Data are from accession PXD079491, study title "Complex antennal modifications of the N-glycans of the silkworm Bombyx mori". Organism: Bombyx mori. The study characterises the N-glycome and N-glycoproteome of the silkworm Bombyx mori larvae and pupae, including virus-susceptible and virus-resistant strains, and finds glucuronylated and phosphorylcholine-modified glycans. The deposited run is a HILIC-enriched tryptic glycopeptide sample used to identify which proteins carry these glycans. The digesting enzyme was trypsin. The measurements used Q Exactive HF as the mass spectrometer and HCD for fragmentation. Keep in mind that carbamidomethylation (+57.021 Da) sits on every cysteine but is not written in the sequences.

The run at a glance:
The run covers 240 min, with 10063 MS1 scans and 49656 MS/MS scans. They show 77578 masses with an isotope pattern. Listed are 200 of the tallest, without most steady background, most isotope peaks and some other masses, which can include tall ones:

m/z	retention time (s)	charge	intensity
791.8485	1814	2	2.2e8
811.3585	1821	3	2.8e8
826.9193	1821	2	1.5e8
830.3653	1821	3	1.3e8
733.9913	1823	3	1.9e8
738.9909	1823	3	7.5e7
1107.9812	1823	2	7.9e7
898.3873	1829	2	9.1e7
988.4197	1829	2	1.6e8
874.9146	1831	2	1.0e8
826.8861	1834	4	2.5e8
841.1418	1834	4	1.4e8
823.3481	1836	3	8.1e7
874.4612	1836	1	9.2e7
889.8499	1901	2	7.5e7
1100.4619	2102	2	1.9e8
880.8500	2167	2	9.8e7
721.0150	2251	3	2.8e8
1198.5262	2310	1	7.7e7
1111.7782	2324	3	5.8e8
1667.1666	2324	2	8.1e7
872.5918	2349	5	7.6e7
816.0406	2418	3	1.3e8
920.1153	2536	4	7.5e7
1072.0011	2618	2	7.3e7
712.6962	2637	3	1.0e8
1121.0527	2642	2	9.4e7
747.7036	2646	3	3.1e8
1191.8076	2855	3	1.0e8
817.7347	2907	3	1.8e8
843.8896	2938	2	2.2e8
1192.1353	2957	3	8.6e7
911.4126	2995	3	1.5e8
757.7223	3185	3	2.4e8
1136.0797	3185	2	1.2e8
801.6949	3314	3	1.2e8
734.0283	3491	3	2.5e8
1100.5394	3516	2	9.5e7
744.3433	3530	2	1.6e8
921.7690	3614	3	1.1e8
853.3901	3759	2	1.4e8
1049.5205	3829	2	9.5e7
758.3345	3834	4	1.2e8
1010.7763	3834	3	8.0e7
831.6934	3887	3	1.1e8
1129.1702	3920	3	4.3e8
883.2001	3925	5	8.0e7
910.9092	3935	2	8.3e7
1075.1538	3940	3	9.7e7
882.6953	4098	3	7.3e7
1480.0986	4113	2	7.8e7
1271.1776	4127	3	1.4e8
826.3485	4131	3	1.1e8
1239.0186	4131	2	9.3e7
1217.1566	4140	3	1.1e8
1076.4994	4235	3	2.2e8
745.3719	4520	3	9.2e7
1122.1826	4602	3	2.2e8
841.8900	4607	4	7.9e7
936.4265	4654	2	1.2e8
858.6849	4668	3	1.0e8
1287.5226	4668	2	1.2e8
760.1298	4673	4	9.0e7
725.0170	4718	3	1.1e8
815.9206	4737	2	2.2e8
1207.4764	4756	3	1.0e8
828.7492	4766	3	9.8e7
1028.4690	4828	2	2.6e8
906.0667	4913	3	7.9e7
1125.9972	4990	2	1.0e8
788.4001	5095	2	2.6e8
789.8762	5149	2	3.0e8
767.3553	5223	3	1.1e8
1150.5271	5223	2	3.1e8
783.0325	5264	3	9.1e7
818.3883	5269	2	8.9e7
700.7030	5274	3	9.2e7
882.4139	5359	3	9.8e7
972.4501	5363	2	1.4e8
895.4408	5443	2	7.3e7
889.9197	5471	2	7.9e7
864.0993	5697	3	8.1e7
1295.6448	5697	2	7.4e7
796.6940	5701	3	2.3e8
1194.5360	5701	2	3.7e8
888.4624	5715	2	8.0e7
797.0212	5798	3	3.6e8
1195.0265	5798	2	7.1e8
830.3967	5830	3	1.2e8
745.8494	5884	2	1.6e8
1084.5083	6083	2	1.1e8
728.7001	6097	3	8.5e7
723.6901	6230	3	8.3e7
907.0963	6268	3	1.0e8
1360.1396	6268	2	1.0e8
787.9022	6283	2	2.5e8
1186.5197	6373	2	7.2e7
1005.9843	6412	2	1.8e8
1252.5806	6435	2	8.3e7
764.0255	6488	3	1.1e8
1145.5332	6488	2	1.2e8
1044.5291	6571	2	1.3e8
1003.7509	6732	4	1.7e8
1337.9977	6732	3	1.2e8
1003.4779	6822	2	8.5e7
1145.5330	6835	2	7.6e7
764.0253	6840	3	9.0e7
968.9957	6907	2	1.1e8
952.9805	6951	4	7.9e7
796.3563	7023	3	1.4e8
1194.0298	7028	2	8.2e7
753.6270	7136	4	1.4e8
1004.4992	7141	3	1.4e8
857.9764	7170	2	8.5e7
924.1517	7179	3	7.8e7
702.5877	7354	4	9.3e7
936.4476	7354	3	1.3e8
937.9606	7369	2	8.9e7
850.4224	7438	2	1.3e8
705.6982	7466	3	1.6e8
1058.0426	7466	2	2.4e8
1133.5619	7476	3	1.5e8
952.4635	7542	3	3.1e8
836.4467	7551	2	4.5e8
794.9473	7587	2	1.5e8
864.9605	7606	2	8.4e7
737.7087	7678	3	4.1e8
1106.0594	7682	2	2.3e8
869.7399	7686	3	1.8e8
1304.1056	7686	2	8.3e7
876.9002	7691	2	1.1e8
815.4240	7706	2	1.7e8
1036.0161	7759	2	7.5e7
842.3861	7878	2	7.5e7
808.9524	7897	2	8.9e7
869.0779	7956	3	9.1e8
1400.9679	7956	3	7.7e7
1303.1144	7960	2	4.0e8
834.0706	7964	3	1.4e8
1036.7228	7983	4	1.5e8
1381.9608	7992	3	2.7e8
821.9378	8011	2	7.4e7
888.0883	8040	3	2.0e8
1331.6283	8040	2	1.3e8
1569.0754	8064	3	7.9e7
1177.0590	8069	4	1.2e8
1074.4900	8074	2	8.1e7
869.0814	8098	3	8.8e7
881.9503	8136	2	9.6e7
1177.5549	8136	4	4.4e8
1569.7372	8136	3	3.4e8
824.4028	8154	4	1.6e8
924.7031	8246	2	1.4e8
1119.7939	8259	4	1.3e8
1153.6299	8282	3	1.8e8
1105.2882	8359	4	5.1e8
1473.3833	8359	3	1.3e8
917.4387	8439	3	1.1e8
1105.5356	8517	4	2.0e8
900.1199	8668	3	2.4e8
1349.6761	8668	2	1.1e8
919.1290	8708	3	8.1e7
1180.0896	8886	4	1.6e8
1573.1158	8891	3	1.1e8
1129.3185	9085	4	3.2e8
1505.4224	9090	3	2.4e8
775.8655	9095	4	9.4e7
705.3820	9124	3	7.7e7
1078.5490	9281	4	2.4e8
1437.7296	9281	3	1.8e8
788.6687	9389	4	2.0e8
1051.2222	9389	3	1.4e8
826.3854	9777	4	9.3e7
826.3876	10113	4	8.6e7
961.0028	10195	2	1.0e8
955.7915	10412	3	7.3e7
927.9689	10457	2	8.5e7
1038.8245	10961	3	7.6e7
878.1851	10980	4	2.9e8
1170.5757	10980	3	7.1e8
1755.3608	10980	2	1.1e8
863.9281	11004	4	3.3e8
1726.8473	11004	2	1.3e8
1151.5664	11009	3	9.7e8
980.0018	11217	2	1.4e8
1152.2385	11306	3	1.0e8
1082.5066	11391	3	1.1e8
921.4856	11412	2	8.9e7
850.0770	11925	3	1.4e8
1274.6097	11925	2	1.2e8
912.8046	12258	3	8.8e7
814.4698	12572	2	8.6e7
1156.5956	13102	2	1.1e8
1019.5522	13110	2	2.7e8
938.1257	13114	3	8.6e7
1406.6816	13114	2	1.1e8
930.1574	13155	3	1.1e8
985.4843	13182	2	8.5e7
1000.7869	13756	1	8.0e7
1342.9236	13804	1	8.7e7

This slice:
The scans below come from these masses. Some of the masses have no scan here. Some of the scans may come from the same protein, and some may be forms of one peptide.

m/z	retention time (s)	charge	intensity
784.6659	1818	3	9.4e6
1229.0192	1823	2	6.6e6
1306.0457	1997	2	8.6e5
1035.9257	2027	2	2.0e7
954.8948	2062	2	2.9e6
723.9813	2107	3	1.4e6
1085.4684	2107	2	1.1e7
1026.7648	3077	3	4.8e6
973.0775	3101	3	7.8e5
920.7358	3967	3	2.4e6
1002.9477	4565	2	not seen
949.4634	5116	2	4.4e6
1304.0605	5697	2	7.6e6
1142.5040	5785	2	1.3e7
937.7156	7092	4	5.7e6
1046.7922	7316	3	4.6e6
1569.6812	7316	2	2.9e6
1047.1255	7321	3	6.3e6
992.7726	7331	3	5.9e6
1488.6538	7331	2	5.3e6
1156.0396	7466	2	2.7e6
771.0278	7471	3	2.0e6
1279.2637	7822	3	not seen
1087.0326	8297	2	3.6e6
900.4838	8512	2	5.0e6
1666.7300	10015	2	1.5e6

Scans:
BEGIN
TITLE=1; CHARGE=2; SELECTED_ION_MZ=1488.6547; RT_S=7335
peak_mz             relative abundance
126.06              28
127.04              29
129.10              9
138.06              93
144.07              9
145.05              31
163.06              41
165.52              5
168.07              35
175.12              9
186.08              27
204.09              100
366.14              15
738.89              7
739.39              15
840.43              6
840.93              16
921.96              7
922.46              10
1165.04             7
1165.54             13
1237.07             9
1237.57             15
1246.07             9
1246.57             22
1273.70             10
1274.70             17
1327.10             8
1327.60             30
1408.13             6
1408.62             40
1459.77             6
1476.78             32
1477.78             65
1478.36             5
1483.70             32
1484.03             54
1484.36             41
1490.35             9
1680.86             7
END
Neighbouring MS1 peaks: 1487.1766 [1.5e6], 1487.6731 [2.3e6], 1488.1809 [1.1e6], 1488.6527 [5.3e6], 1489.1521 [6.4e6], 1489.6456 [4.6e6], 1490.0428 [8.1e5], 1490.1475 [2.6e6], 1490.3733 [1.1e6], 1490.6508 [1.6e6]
Suggested sequence: no confident match

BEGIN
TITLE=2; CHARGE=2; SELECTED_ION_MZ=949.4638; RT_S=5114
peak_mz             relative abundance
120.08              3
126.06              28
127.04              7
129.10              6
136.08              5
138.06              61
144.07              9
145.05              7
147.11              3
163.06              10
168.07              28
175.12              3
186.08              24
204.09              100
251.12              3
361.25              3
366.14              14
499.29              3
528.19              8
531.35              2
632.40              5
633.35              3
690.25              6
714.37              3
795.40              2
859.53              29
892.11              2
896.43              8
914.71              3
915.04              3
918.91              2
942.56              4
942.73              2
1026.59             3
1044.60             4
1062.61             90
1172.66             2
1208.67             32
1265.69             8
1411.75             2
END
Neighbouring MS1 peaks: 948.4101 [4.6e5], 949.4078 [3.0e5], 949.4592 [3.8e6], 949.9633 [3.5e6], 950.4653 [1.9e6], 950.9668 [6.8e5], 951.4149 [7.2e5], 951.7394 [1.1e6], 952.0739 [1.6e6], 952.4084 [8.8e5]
Suggested sequence: NITGILTK, glycosylated (about 1038 Da of glycan, composition uncertain)
Estimated probability: 0.90
Alternatives: none found
Source protein: Hemocytin (P98092)
Peaks accounted for: 129.10 y1-H2O | 138.06 oxonium HexNAc fragment | 144.07 oxonium HexNAc fragment | 147.11 y1 | 168.07 oxonium HexNAc-2H2O | 186.08 oxonium HexNAc-H2O | 204.09 oxonium HexNAc | 361.25 y3 | 366.14 oxonium HexHexNAc | 499.29 b5 | 528.19 oxonium Hex2HexNAc | 531.35 y5 | 632.40 y6 | 633.35 Y2^2 | 714.37 Y3^2 | 795.40 Y4^2 | 859.53 Y0 | 1062.61 Y1 | 1208.67 Y1+Fuc | 1265.69 Y2 | 1411.75 Y2+Fuc

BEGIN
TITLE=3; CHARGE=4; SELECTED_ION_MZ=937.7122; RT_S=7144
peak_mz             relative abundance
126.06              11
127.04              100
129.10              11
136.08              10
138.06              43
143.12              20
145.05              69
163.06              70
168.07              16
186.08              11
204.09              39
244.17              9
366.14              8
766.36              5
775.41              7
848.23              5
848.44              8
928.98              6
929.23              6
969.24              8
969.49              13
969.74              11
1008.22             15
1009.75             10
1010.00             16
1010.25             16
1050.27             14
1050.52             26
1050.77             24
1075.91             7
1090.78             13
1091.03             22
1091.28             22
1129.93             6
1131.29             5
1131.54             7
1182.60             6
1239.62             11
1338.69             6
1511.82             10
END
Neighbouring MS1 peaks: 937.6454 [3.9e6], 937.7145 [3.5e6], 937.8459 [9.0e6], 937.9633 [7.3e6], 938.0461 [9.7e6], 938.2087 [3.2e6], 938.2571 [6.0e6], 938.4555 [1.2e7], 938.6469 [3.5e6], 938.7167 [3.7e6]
Suggested sequence: no peptide assigned

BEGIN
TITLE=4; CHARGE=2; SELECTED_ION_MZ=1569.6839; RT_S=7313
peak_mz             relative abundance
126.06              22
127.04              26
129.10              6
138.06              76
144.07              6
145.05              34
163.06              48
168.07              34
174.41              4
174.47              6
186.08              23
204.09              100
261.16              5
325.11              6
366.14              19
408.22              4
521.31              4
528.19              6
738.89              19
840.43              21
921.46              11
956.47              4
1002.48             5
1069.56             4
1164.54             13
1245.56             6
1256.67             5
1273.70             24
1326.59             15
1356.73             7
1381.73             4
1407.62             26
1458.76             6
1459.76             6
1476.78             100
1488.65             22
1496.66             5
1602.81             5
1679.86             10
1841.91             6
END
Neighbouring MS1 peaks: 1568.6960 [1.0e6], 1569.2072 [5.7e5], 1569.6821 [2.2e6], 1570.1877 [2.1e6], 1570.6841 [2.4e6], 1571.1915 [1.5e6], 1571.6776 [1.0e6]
Suggested sequence: KYNFTVLFNK plus an N-glycan near 1865 Da; its composition is open
Estimated probability: 0.90
Alternatives: none found
Source protein: Hemocytin (P98092)
Peaks accounted for: 129.10 y1-H2O | 138.06 oxonium HexNAc fragment | 144.07 oxonium HexNAc fragment | 168.07 oxonium HexNAc-2H2O | 186.08 oxonium HexNAc-H2O | 204.09 oxonium HexNAc | 261.16 y2 | 366.14 oxonium HexHexNAc | 408.22 y3 | 521.31 y4 | 528.19 oxonium Hex2HexNAc | 738.89 Y1^2 | 840.43 Y2^2 | 921.46 Y3^2 | 1002.48 Y4^2 | 1273.70 Y0 | 1476.78 Y1 | 1679.86 Y2 | 1841.91 Y3

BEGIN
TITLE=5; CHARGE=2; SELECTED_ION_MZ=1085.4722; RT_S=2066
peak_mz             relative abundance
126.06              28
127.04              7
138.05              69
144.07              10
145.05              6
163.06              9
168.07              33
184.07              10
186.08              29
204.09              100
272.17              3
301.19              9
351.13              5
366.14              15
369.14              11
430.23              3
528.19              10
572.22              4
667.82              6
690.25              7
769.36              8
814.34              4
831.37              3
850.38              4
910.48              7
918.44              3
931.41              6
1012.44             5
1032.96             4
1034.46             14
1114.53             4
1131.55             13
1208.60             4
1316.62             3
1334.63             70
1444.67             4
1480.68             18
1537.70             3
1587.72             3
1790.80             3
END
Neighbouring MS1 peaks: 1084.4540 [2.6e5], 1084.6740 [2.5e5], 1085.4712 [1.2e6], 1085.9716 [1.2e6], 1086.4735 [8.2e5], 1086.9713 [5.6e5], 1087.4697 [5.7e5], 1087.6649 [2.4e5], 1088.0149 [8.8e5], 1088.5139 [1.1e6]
Suggested sequence: VNNTCIEPGK with an N-glycan of about 1038 Da, composition not settled
Estimated probability: 0.90
Alternatives: none found
Source protein: Hemocytin (P98092)
Peaks accounted for: 138.05 oxonium HexNAc fragment | 144.07 oxonium HexNAc fragment | 168.07 oxonium HexNAc-2H2O | 186.08 oxonium HexNAc-H2O | 204.09 oxonium HexNAc | 301.19 y3 | 366.14 oxonium HexHexNAc | 430.23 y4 | 528.19 oxonium Hex2HexNAc | 572.22 b5-NH3 | 667.82 Y1^2 | 769.36 Y2^2 | 814.34 b7-NH3 | 831.37 b7 | 850.38 Y3^2 | 918.44 y8 | 931.41 Y4^2 | 1012.44 Y5^2 | 1131.55 Y0 | 1334.63 Y1 | 1480.68 Y1+Fuc | 1537.70 Y2

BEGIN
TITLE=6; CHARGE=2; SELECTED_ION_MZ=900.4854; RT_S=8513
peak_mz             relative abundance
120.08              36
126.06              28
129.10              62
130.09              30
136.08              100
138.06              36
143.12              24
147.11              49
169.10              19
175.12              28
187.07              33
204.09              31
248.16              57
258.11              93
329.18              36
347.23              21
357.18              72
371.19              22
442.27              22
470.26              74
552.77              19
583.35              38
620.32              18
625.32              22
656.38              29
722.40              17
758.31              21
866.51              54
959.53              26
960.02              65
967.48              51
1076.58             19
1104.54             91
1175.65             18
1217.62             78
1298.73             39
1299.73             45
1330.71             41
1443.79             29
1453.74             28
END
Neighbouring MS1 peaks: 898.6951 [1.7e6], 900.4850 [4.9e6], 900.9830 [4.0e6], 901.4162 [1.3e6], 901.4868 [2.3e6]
Suggested sequence: ADAVLIIHNEVYDVTK
Estimated probability: 0.99
Alternatives: none found
Source protein: Cytochrome b5 (A0A8R2API1)
Peaks accounted for: 129.10 y1-H2O | 130.09 y1-NH3 | 136.08 immonium Y | 147.11 y1 | 187.07 b2 | 248.16 y2 | 258.11 b3 | 329.18 a4 | 347.23 y3 | 357.18 b4 | 442.27 a5 | 470.26 b5 | 552.77 y9^2 | 583.35 b6 | 625.32 y5 | 722.40 y12^2 | 967.48 y8 | 1076.58 b10 | 1104.54 y9 | 1175.65 b11 | 1217.62 y10 | 1330.71 y11 | 1443.79 y12 | 1453.74 b13

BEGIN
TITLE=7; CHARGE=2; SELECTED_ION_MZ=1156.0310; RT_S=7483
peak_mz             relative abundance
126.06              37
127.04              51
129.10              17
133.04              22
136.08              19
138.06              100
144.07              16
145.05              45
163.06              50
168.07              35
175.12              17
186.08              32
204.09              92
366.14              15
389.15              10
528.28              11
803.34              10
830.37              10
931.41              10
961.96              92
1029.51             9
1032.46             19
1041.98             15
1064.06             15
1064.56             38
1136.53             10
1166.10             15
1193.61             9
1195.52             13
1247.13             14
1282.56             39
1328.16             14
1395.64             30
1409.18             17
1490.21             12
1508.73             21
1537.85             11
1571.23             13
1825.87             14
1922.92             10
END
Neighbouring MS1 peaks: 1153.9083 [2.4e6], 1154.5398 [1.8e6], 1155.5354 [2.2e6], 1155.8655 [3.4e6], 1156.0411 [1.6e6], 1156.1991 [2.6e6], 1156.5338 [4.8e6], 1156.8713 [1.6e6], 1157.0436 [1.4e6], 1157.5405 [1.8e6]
Suggested sequence: VECPPGYIISYTTGSSSSYSR
Estimated probability: 0.99
Alternatives: none found
Source protein: Hemocytin (P98092)
Peaks accounted for: 133.04 immonium C(cam) | 136.08 immonium Y | 175.12 y1 | 389.15 b3 | 528.28 int PPGYI | 803.34 b7 | 830.37 y8 | 931.41 y9 | 961.96 y18^2 | 1029.51 b9 | 1032.46 y10 | 1041.98 y19^2 | 1195.52 y11 | 1282.56 y12 | 1395.64 y13 | 1508.73 y14 | 1825.87 y17 | 1922.92 y18

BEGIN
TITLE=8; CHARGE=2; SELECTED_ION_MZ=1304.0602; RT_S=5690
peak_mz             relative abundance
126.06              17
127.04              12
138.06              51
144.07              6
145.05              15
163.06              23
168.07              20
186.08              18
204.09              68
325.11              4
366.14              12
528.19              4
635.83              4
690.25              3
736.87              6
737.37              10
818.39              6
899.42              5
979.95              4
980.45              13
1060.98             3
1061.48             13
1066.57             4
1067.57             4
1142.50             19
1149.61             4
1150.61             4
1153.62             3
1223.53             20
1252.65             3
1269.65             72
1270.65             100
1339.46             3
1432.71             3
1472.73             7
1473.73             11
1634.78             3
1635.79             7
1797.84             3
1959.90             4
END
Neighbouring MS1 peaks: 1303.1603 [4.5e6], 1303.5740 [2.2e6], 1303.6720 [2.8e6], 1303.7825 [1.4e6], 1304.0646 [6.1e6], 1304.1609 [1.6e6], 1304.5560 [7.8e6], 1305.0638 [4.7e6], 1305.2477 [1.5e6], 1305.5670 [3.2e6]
Suggested sequence: unassigned

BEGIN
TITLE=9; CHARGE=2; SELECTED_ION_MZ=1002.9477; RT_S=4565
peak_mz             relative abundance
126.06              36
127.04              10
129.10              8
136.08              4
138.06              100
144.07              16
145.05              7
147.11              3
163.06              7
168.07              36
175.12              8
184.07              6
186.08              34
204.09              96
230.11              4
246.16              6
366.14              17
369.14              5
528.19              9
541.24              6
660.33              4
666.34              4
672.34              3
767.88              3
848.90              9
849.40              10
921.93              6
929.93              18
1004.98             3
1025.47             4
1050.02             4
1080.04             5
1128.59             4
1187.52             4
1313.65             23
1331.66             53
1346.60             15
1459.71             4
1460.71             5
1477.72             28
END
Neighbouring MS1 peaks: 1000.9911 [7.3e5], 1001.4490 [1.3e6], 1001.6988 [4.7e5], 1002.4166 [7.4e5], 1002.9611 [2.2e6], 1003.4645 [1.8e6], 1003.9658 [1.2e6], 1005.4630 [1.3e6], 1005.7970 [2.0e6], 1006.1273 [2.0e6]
Suggested sequence: AGQDASEPFEDVSHSSDAR
Estimated probability: 0.60
Alternatives: something unlisted (0.40)
Source protein: Cytochrome b5 (A0A8R2API1), if the peptide is right
Peaks accounted for: 175.12 y1 | 246.16 y2 | 1346.60 y12

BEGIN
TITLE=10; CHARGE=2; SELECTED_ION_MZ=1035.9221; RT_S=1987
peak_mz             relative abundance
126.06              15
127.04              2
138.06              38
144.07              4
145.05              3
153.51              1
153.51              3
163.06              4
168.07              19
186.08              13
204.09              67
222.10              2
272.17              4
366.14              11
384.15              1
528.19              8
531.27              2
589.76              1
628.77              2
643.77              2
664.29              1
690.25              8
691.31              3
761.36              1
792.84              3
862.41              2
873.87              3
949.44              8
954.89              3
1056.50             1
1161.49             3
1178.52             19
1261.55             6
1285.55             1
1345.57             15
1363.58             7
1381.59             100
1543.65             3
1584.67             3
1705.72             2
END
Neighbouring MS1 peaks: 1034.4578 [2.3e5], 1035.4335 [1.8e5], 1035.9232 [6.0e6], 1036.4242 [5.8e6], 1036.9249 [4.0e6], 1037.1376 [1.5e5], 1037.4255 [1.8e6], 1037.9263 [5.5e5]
Suggested sequence: N[Glycan:HexNAc2Hex3]DSTTECVPR
Estimated probability: 0.90
Alternatives: none found
Source protein: Hemocytin (P98092)
Peaks accounted for: 138.06 oxonium HexNAc fragment | 144.07 oxonium HexNAc fragment | 168.07 oxonium HexNAc-2H2O | 186.08 oxonium HexNAc-H2O | 204.09 oxonium HexNAc | 272.17 y2 | 366.14 oxonium HexHexNAc | 528.19 oxonium Hex2HexNAc | 531.27 y4 | 589.76 Y0^2 | 761.36 y6 | 792.84 Y2^2 | 862.41 y7 | 873.87 Y3^2 | 949.44 y8 | 954.89 Y4^2 | 1178.52 Y0 | 1381.59 Y1 | 1584.67 Y2

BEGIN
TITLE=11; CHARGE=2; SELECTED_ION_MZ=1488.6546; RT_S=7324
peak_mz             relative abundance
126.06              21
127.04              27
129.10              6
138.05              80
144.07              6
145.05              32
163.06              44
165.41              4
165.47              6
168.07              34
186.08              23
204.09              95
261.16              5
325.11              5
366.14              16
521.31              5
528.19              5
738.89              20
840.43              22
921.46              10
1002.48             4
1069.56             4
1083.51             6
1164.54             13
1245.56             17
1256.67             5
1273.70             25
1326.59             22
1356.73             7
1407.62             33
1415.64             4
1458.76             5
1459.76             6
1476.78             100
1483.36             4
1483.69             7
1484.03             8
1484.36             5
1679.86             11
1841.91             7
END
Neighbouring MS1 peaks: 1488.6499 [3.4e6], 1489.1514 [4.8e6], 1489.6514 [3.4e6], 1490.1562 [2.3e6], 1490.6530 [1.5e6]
Suggested sequence: KYNFTVLFNK with an N-glycan of about 1703 Da, composition not settled
Estimated probability: 0.90
Alternatives: none found
Source protein: Hemocytin (P98092)
Peaks accounted for: 129.10 y1-H2O | 138.05 oxonium HexNAc fragment | 144.07 oxonium HexNAc fragment | 168.07 oxonium HexNAc-2H2O | 186.08 oxonium HexNAc-H2O | 204.09 oxonium HexNAc | 261.16 y2 | 366.14 oxonium HexHexNAc | 521.31 y4 | 528.19 oxonium Hex2HexNAc | 738.89 Y1^2 | 840.43 Y2^2 | 921.46 Y3^2 | 1002.48 Y4^2 | 1083.51 Y5^2 | 1273.70 Y0 | 1476.78 Y1 | 1679.86 Y2 | 1841.91 Y3

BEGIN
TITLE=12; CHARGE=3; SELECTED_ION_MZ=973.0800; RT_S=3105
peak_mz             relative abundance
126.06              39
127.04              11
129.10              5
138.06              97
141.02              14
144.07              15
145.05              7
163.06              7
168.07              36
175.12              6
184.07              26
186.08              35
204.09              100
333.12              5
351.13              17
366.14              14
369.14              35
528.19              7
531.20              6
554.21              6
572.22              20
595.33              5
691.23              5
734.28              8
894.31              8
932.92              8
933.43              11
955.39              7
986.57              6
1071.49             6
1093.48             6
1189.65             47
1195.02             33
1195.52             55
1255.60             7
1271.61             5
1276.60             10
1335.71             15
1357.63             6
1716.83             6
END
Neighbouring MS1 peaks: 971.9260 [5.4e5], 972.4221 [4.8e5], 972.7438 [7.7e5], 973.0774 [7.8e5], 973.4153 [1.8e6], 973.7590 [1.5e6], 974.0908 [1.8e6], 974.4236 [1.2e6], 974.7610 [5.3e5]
Suggested sequence: unknown

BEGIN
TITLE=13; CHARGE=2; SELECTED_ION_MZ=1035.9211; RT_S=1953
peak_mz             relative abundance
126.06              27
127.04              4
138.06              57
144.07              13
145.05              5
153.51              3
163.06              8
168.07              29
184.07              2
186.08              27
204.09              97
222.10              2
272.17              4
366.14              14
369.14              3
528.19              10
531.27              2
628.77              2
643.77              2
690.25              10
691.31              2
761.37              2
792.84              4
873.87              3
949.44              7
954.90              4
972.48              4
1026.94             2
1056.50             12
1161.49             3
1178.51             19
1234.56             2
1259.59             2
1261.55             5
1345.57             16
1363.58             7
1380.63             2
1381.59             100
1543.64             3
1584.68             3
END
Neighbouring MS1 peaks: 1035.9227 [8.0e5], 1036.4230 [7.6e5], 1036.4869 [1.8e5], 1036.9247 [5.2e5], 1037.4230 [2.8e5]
Suggested sequence: N[Glycan:HexNAc2Hex3]DSTTECVPR
Estimated probability: 0.90
Alternatives: none found
Source protein: Hemocytin (P98092)
Peaks accounted for: 138.06 oxonium HexNAc fragment | 144.07 oxonium HexNAc fragment | 168.07 oxonium HexNAc-2H2O | 186.08 oxonium HexNAc-H2O | 204.09 oxonium HexNAc | 272.17 y2 | 366.14 oxonium HexHexNAc | 528.19 oxonium Hex2HexNAc | 531.27 y4 | 691.31 Y1^2 | 761.37 y6 | 792.84 Y2^2 | 873.87 Y3^2 | 949.44 y8 | 954.90 Y4^2 | 1178.51 Y0 | 1381.59 Y1 | 1584.68 Y2

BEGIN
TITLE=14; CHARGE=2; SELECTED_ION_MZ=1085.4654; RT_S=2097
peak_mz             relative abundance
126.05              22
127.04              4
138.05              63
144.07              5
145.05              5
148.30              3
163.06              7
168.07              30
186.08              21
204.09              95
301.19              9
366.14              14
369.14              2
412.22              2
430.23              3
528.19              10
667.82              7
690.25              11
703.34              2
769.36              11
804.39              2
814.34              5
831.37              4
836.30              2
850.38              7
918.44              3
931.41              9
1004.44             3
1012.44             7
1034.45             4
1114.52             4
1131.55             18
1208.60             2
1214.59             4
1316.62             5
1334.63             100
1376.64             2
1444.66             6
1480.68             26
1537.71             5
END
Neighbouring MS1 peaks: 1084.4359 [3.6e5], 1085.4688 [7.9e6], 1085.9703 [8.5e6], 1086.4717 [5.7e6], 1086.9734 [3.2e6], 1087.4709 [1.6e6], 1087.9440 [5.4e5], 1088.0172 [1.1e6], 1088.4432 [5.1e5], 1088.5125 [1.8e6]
Suggested sequence: VNNTCIEPGK plus an N-glycan of composition HexNAc2Hex3Fuc1 (+1038.375 Da), site not determined
Estimated probability: 0.90
Alternatives: none found
Source protein: Hemocytin (P98092)
Peaks accounted for: 138.05 oxonium HexNAc fragment | 144.07 oxonium HexNAc fragment | 168.07 oxonium HexNAc-2H2O | 186.08 oxonium HexNAc-H2O | 204.09 oxonium HexNAc | 301.19 y3 | 366.14 oxonium HexHexNAc | 412.22 y4-H2O | 430.23 y4 | 528.19 oxonium Hex2HexNAc | 667.82 Y1^2 | 703.34 y6 | 769.36 Y2^2 | 804.39 y7 | 814.34 b7-NH3 | 831.37 b7 | 850.38 Y3^2 | 918.44 y8 | 931.41 Y4^2 | 1012.44 Y5^2 | 1131.55 Y0 | 1334.63 Y1 | 1480.68 Y1+Fuc | 1537.71 Y2

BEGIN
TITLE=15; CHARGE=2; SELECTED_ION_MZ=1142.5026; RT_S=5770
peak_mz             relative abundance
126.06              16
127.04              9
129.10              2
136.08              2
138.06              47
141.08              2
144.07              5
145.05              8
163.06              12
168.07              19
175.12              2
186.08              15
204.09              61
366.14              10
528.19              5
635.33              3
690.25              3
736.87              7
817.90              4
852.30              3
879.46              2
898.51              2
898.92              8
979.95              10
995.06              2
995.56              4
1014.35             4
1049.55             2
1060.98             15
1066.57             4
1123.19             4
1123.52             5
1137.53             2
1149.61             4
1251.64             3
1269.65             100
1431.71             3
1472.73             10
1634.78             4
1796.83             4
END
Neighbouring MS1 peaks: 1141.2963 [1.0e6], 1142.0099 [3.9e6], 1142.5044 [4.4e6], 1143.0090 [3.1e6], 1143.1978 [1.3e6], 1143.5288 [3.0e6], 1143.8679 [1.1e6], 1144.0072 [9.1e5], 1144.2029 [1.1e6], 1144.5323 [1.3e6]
Suggested sequence: no reliable match

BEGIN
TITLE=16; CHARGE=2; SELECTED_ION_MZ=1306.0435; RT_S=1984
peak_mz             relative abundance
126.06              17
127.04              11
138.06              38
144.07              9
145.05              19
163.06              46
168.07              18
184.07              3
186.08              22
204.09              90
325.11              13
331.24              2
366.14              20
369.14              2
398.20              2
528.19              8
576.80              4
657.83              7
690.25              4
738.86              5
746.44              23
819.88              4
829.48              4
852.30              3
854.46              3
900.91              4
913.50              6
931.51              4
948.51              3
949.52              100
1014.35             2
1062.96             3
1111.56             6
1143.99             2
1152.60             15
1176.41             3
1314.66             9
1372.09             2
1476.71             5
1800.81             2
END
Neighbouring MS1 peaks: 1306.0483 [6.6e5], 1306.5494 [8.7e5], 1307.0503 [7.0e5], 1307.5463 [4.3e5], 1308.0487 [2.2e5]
Suggested sequence: not identified

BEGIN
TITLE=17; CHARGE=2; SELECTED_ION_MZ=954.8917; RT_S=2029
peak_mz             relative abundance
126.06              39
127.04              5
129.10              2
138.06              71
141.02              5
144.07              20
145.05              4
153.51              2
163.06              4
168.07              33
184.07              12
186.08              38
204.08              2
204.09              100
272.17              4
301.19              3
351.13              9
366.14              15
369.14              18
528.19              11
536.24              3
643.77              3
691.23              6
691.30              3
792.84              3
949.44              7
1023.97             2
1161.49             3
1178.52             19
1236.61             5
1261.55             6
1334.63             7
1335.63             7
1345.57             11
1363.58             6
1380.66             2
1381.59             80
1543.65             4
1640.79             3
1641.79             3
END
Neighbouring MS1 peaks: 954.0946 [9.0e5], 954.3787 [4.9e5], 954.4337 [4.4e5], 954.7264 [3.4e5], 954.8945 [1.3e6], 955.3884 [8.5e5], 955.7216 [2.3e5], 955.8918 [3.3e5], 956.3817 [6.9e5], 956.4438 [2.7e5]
Suggested sequence: N[Glycan:HexNAc2Hex2]DSTTECVPR
Estimated probability: 0.90
Alternatives: none found
Source protein: Hemocytin (P98092)
Peaks accounted for: 138.06 oxonium HexNAc fragment | 144.07 oxonium HexNAc fragment | 168.07 oxonium HexNAc-2H2O | 186.08 oxonium HexNAc-H2O | 204.09 oxonium HexNAc | 272.17 y2 | 366.14 oxonium HexHexNAc | 528.19 oxonium Hex2HexNAc | 691.30 Y1^2 | 792.84 Y2^2 | 949.44 y8 | 1178.52 Y0 | 1381.59 Y1

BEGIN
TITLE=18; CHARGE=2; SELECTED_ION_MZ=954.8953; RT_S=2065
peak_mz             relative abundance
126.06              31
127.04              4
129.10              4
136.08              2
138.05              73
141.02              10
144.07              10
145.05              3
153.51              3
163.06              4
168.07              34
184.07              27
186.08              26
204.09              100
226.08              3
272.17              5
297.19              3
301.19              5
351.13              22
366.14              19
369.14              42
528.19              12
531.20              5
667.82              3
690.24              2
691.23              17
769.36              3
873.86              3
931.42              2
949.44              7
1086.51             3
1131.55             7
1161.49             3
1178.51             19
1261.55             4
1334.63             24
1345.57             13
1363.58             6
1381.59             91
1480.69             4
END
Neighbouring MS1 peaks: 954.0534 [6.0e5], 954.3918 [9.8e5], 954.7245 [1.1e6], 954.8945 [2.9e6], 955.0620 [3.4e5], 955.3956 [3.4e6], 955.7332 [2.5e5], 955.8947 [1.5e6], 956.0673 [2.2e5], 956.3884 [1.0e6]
Suggested sequence: N[Glycan:HexNAc2Hex2]DSTTECVPR
Estimated probability: 0.90
Alternatives: none found
Source protein: Hemocytin (P98092)
Peaks accounted for: 138.05 oxonium HexNAc fragment | 144.07 oxonium HexNAc fragment | 168.07 oxonium HexNAc-2H2O | 186.08 oxonium HexNAc-H2O | 204.09 oxonium HexNAc | 272.17 y2 | 366.14 oxonium HexHexNAc | 528.19 oxonium Hex2HexNAc | 873.86 Y3^2 | 931.42 y8-H2O | 949.44 y8 | 1178.51 Y0 | 1381.59 Y1

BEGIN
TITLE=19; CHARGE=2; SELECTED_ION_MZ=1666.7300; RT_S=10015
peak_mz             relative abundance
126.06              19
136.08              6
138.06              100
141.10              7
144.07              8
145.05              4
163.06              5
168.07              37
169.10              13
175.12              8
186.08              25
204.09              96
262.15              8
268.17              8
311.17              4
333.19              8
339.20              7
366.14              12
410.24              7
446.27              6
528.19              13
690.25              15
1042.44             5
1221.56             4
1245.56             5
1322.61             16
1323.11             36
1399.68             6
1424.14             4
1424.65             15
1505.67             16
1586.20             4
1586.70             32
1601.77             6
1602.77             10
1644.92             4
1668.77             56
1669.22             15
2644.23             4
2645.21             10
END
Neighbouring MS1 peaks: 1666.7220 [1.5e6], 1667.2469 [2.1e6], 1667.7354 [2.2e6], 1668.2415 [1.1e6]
Suggested sequence: none found

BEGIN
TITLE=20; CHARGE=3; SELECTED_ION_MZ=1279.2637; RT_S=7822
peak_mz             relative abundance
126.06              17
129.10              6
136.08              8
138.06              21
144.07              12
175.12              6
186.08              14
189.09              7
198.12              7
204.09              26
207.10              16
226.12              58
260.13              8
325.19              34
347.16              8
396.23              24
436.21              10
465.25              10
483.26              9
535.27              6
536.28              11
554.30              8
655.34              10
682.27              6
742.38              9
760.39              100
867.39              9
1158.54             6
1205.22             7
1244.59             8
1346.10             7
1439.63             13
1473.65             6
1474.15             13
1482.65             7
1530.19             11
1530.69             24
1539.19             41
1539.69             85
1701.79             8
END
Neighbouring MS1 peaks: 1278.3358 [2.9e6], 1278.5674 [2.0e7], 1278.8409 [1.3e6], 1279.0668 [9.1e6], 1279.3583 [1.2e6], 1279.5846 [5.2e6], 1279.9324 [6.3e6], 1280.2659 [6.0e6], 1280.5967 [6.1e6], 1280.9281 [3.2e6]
Suggested sequence: no peptide assigned

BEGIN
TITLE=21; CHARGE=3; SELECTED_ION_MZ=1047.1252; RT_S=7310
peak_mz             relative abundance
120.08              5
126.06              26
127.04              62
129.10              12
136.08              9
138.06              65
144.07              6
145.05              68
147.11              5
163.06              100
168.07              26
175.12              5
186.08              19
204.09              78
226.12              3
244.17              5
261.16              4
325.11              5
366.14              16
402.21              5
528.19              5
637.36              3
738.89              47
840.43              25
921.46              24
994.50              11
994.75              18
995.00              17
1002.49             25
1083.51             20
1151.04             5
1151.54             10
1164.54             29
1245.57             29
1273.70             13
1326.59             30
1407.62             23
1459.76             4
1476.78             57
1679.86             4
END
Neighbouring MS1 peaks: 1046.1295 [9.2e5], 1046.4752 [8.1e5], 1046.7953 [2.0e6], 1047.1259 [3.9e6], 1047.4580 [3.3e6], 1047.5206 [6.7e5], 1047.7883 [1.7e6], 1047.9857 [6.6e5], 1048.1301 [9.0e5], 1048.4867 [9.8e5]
Suggested sequence: KYNFTVLFNK, glycosylated (about 1865 Da of glycan, composition uncertain), taking the precursor as the M+1 isotope peak
Estimated probability: 0.90
Alternatives: none found
Source protein: Hemocytin (P98092)
Peaks accounted for: 120.08 immonium F | 129.10 y1-H2O | 136.08 immonium Y | 138.06 oxonium HexNAc fragment | 144.07 oxonium HexNAc fragment | 147.11 y1 | 168.07 oxonium HexNAc-2H2O | 186.08 oxonium HexNAc-H2O | 204.09 oxonium HexNAc | 261.16 y2 | 366.14 oxonium HexHexNAc | 528.19 oxonium Hex2HexNAc | 637.36 Y0^2 | 738.89 Y1^2 | 840.43 Y2^2 | 921.46 Y3^2 | 1002.49 Y4^2 | 1083.51 Y5^2 | 1273.70 Y0 | 1476.78 Y1 | 1679.86 Y2

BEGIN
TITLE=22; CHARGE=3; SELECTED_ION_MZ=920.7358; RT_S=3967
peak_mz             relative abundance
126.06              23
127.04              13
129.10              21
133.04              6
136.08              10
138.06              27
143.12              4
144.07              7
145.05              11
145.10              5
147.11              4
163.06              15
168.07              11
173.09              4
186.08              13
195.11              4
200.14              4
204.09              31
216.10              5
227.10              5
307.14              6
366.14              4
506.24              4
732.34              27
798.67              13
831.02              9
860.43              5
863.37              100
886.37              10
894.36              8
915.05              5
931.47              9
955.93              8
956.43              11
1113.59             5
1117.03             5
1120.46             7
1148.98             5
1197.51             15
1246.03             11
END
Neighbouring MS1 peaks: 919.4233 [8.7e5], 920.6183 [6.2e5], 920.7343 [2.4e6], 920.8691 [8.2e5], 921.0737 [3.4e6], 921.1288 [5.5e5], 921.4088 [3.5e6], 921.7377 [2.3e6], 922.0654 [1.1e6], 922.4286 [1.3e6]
Suggested sequence: TAPPPPGQCCPEYDCVAKPEAQCK
Estimated probability: 0.90
Alternatives: none found
Source protein: Hemocytin (P98092)
Peaks accounted for: 129.10 y1-H2O | 133.04 immonium C(cam) | 136.08 immonium Y | 145.10 a2 | 147.11 y1 | 173.09 b2 | 307.14 y2 | 506.24 y4 | 732.34 y6 | 831.02 y21^3 | 860.43 y7 | 863.37 y22^3 | 931.47 y8 | 1148.98 y19^2 | 1197.51 y20^2 | 1246.03 y21^2

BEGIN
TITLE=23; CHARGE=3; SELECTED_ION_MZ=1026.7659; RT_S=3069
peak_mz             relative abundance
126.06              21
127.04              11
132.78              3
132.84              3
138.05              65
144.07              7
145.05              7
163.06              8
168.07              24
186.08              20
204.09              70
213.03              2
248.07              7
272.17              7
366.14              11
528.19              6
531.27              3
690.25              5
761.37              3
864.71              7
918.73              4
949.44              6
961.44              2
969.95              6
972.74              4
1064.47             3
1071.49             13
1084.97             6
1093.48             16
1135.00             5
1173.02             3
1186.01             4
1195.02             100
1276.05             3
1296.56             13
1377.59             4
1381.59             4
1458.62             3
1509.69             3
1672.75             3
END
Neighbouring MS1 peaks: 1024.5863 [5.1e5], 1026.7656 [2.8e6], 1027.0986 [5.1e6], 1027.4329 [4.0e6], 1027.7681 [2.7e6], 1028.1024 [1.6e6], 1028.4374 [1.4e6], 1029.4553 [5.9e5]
Suggested sequence: SCPEGSVYKN[Glycan:HexNAc2Hex3]DSTTECVPR
Estimated probability: 0.90
Alternatives: none found
Source protein: Hemocytin (P98092)
Peaks accounted for: 138.05 oxonium HexNAc fragment | 144.07 oxonium HexNAc fragment | 168.07 oxonium HexNAc-2H2O | 186.08 oxonium HexNAc-H2O | 204.09 oxonium HexNAc | 248.07 b2 | 272.17 y2 | 366.14 oxonium HexHexNAc | 528.19 oxonium Hex2HexNAc | 531.27 y4 | 761.37 y6 | 864.71 Y2^3 | 918.73 Y3^3 | 949.44 y8 | 961.44 y17-NH3^2 | 969.95 y17^2 | 972.74 Y4^3 | 1064.47 y9 | 1093.48 Y0^2 | 1195.02 Y1^2 | 1296.56 Y2^2 | 1377.59 Y3^2 | 1458.62 Y4^2

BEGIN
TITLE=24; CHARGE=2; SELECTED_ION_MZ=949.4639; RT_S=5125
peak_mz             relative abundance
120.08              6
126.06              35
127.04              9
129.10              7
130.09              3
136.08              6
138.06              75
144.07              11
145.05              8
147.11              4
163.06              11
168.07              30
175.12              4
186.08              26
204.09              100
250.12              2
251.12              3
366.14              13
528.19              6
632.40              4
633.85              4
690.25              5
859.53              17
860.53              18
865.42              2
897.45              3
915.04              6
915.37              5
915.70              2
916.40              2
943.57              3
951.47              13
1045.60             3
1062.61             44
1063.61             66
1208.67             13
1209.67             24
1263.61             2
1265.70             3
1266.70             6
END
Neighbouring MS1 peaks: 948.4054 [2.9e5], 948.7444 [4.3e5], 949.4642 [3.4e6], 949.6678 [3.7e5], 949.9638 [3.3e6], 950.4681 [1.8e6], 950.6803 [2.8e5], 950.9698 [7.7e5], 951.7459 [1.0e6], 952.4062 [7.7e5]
Suggested sequence: NITGILTK carrying about 1038 Da of N-glycan of unsettled composition
Estimated probability: 0.90
Alternatives: none found
Source protein: Hemocytin (P98092)
Peaks accounted for: 129.10 y1-H2O | 130.09 y1-NH3 | 138.06 oxonium HexNAc fragment | 144.07 oxonium HexNAc fragment | 147.11 y1 | 168.07 oxonium HexNAc-2H2O | 186.08 oxonium HexNAc-H2O | 204.09 oxonium HexNAc | 366.14 oxonium HexHexNAc | 528.19 oxonium Hex2HexNAc | 632.40 y6 | 859.53 Y0 | 860.53 Y0 isotope | 1062.61 Y1 | 1208.67 Y1+Fuc | 1265.70 Y2

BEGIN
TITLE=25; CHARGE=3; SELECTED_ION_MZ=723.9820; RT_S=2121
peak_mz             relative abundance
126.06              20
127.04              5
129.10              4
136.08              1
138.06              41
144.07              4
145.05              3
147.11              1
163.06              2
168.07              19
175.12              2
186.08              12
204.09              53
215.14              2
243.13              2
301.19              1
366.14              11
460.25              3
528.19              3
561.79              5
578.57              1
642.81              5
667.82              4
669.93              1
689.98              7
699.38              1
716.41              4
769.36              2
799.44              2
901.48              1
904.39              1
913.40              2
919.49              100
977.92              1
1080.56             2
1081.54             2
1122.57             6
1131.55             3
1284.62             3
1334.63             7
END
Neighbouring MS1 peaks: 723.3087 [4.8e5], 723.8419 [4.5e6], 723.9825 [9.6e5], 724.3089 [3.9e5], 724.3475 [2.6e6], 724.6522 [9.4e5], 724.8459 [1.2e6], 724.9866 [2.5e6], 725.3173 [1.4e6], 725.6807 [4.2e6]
Suggested sequence: VNNTCIEPGK carrying about 1038 Da of N-glycan of unsettled composition
Estimated probability: 0.90
Alternatives: none found
Source protein: Hemocytin (P98092)
Peaks accounted for: 129.10 y1-H2O | 138.06 oxonium HexNAc fragment | 144.07 oxonium HexNAc fragment | 147.11 y1 | 168.07 oxonium HexNAc-2H2O | 186.08 oxonium HexNAc-H2O | 204.09 oxonium HexNAc | 215.14 int IE-CO | 243.13 int IE | 301.19 y3 | 366.14 oxonium HexHexNAc | 528.19 oxonium Hex2HexNAc | 667.82 Y1^2 | 769.36 Y2^2 | 1131.55 Y0 | 1334.63 Y1

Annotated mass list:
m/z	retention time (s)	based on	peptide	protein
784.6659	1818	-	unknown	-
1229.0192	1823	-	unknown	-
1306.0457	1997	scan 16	unknown	-
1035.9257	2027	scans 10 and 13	N[Glycan:HexNAc2Hex3]DSTTECVPR	Hemocytin (P98092)
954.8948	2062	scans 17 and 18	N[Glycan:HexNAc2Hex2]DSTTECVPR	Hemocytin (P98092)
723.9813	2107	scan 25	VNNTCIEPGK with an N-glycan of about 1038 Da, composition not settled	Hemocytin (P98092)
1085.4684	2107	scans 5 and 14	VNNTCIEPGK carrying about 1038 Da of N-glycan of unsettled composition	Hemocytin (P98092)
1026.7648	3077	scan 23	SCPEGSVYKN[Glycan:HexNAc2Hex3]DSTTECVPR	Hemocytin (P98092)
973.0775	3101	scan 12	unknown	-
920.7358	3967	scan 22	TAPPPPGQCCPEYDCVAKPEAQCK	Hemocytin (P98092)
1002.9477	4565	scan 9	AGQDASEPFEDVSHSSDAR (uncertain)	Cytochrome b5 (A0A8R2API1), if the peptide is right
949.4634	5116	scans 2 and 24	NITGILTK plus an N-glycan near 1038 Da; its composition is open	Hemocytin (P98092)
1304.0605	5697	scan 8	unknown	-
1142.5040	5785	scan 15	unknown	-
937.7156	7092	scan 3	unknown	-
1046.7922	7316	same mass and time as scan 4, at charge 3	KYNFTVLFNK, glycosylated (about 1865 Da of glycan, composition uncertain)	Hemocytin (P98092)
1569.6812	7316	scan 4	KYNFTVLFNK carrying about 1865 Da of N-glycan of unsettled composition	Hemocytin (P98092)
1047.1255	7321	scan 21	KYNFTVLFNK with an N-glycan of about 1865 Da, composition not settled, taking the precursor as the M+1 isotope peak	Hemocytin (P98092)
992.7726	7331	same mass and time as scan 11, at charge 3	KYNFTVLFNK carrying about 1703 Da of N-glycan of unsettled composition	Hemocytin (P98092)
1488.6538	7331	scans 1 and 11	KYNFTVLFNK carrying about 1703 Da of N-glycan of unsettled composition	Hemocytin (P98092)
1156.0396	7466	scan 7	VECPPGYIISYTTGSSSSYSR	Hemocytin (P98092)
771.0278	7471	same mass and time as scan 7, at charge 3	VECPPGYIISYTTGSSSSYSR	Hemocytin (P98092)
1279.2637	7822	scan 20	unknown	-
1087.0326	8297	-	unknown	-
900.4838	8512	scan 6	ADAVLIIHNEVYDVTK	Cytochrome b5 (A0A8R2API1)
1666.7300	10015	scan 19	unknown	-

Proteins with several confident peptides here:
- Scans 2, 4, 5, 7, 10, 11, 13, 14, 17, 18, 21, 22, 23, 24 and 25: 7 peptides of Hemocytin (P98092). These scans cover residues 555-573, 1170-1177, 1460-1480, 1725-1734, 2275-2284 and 2339-2362 of its 3133 residues.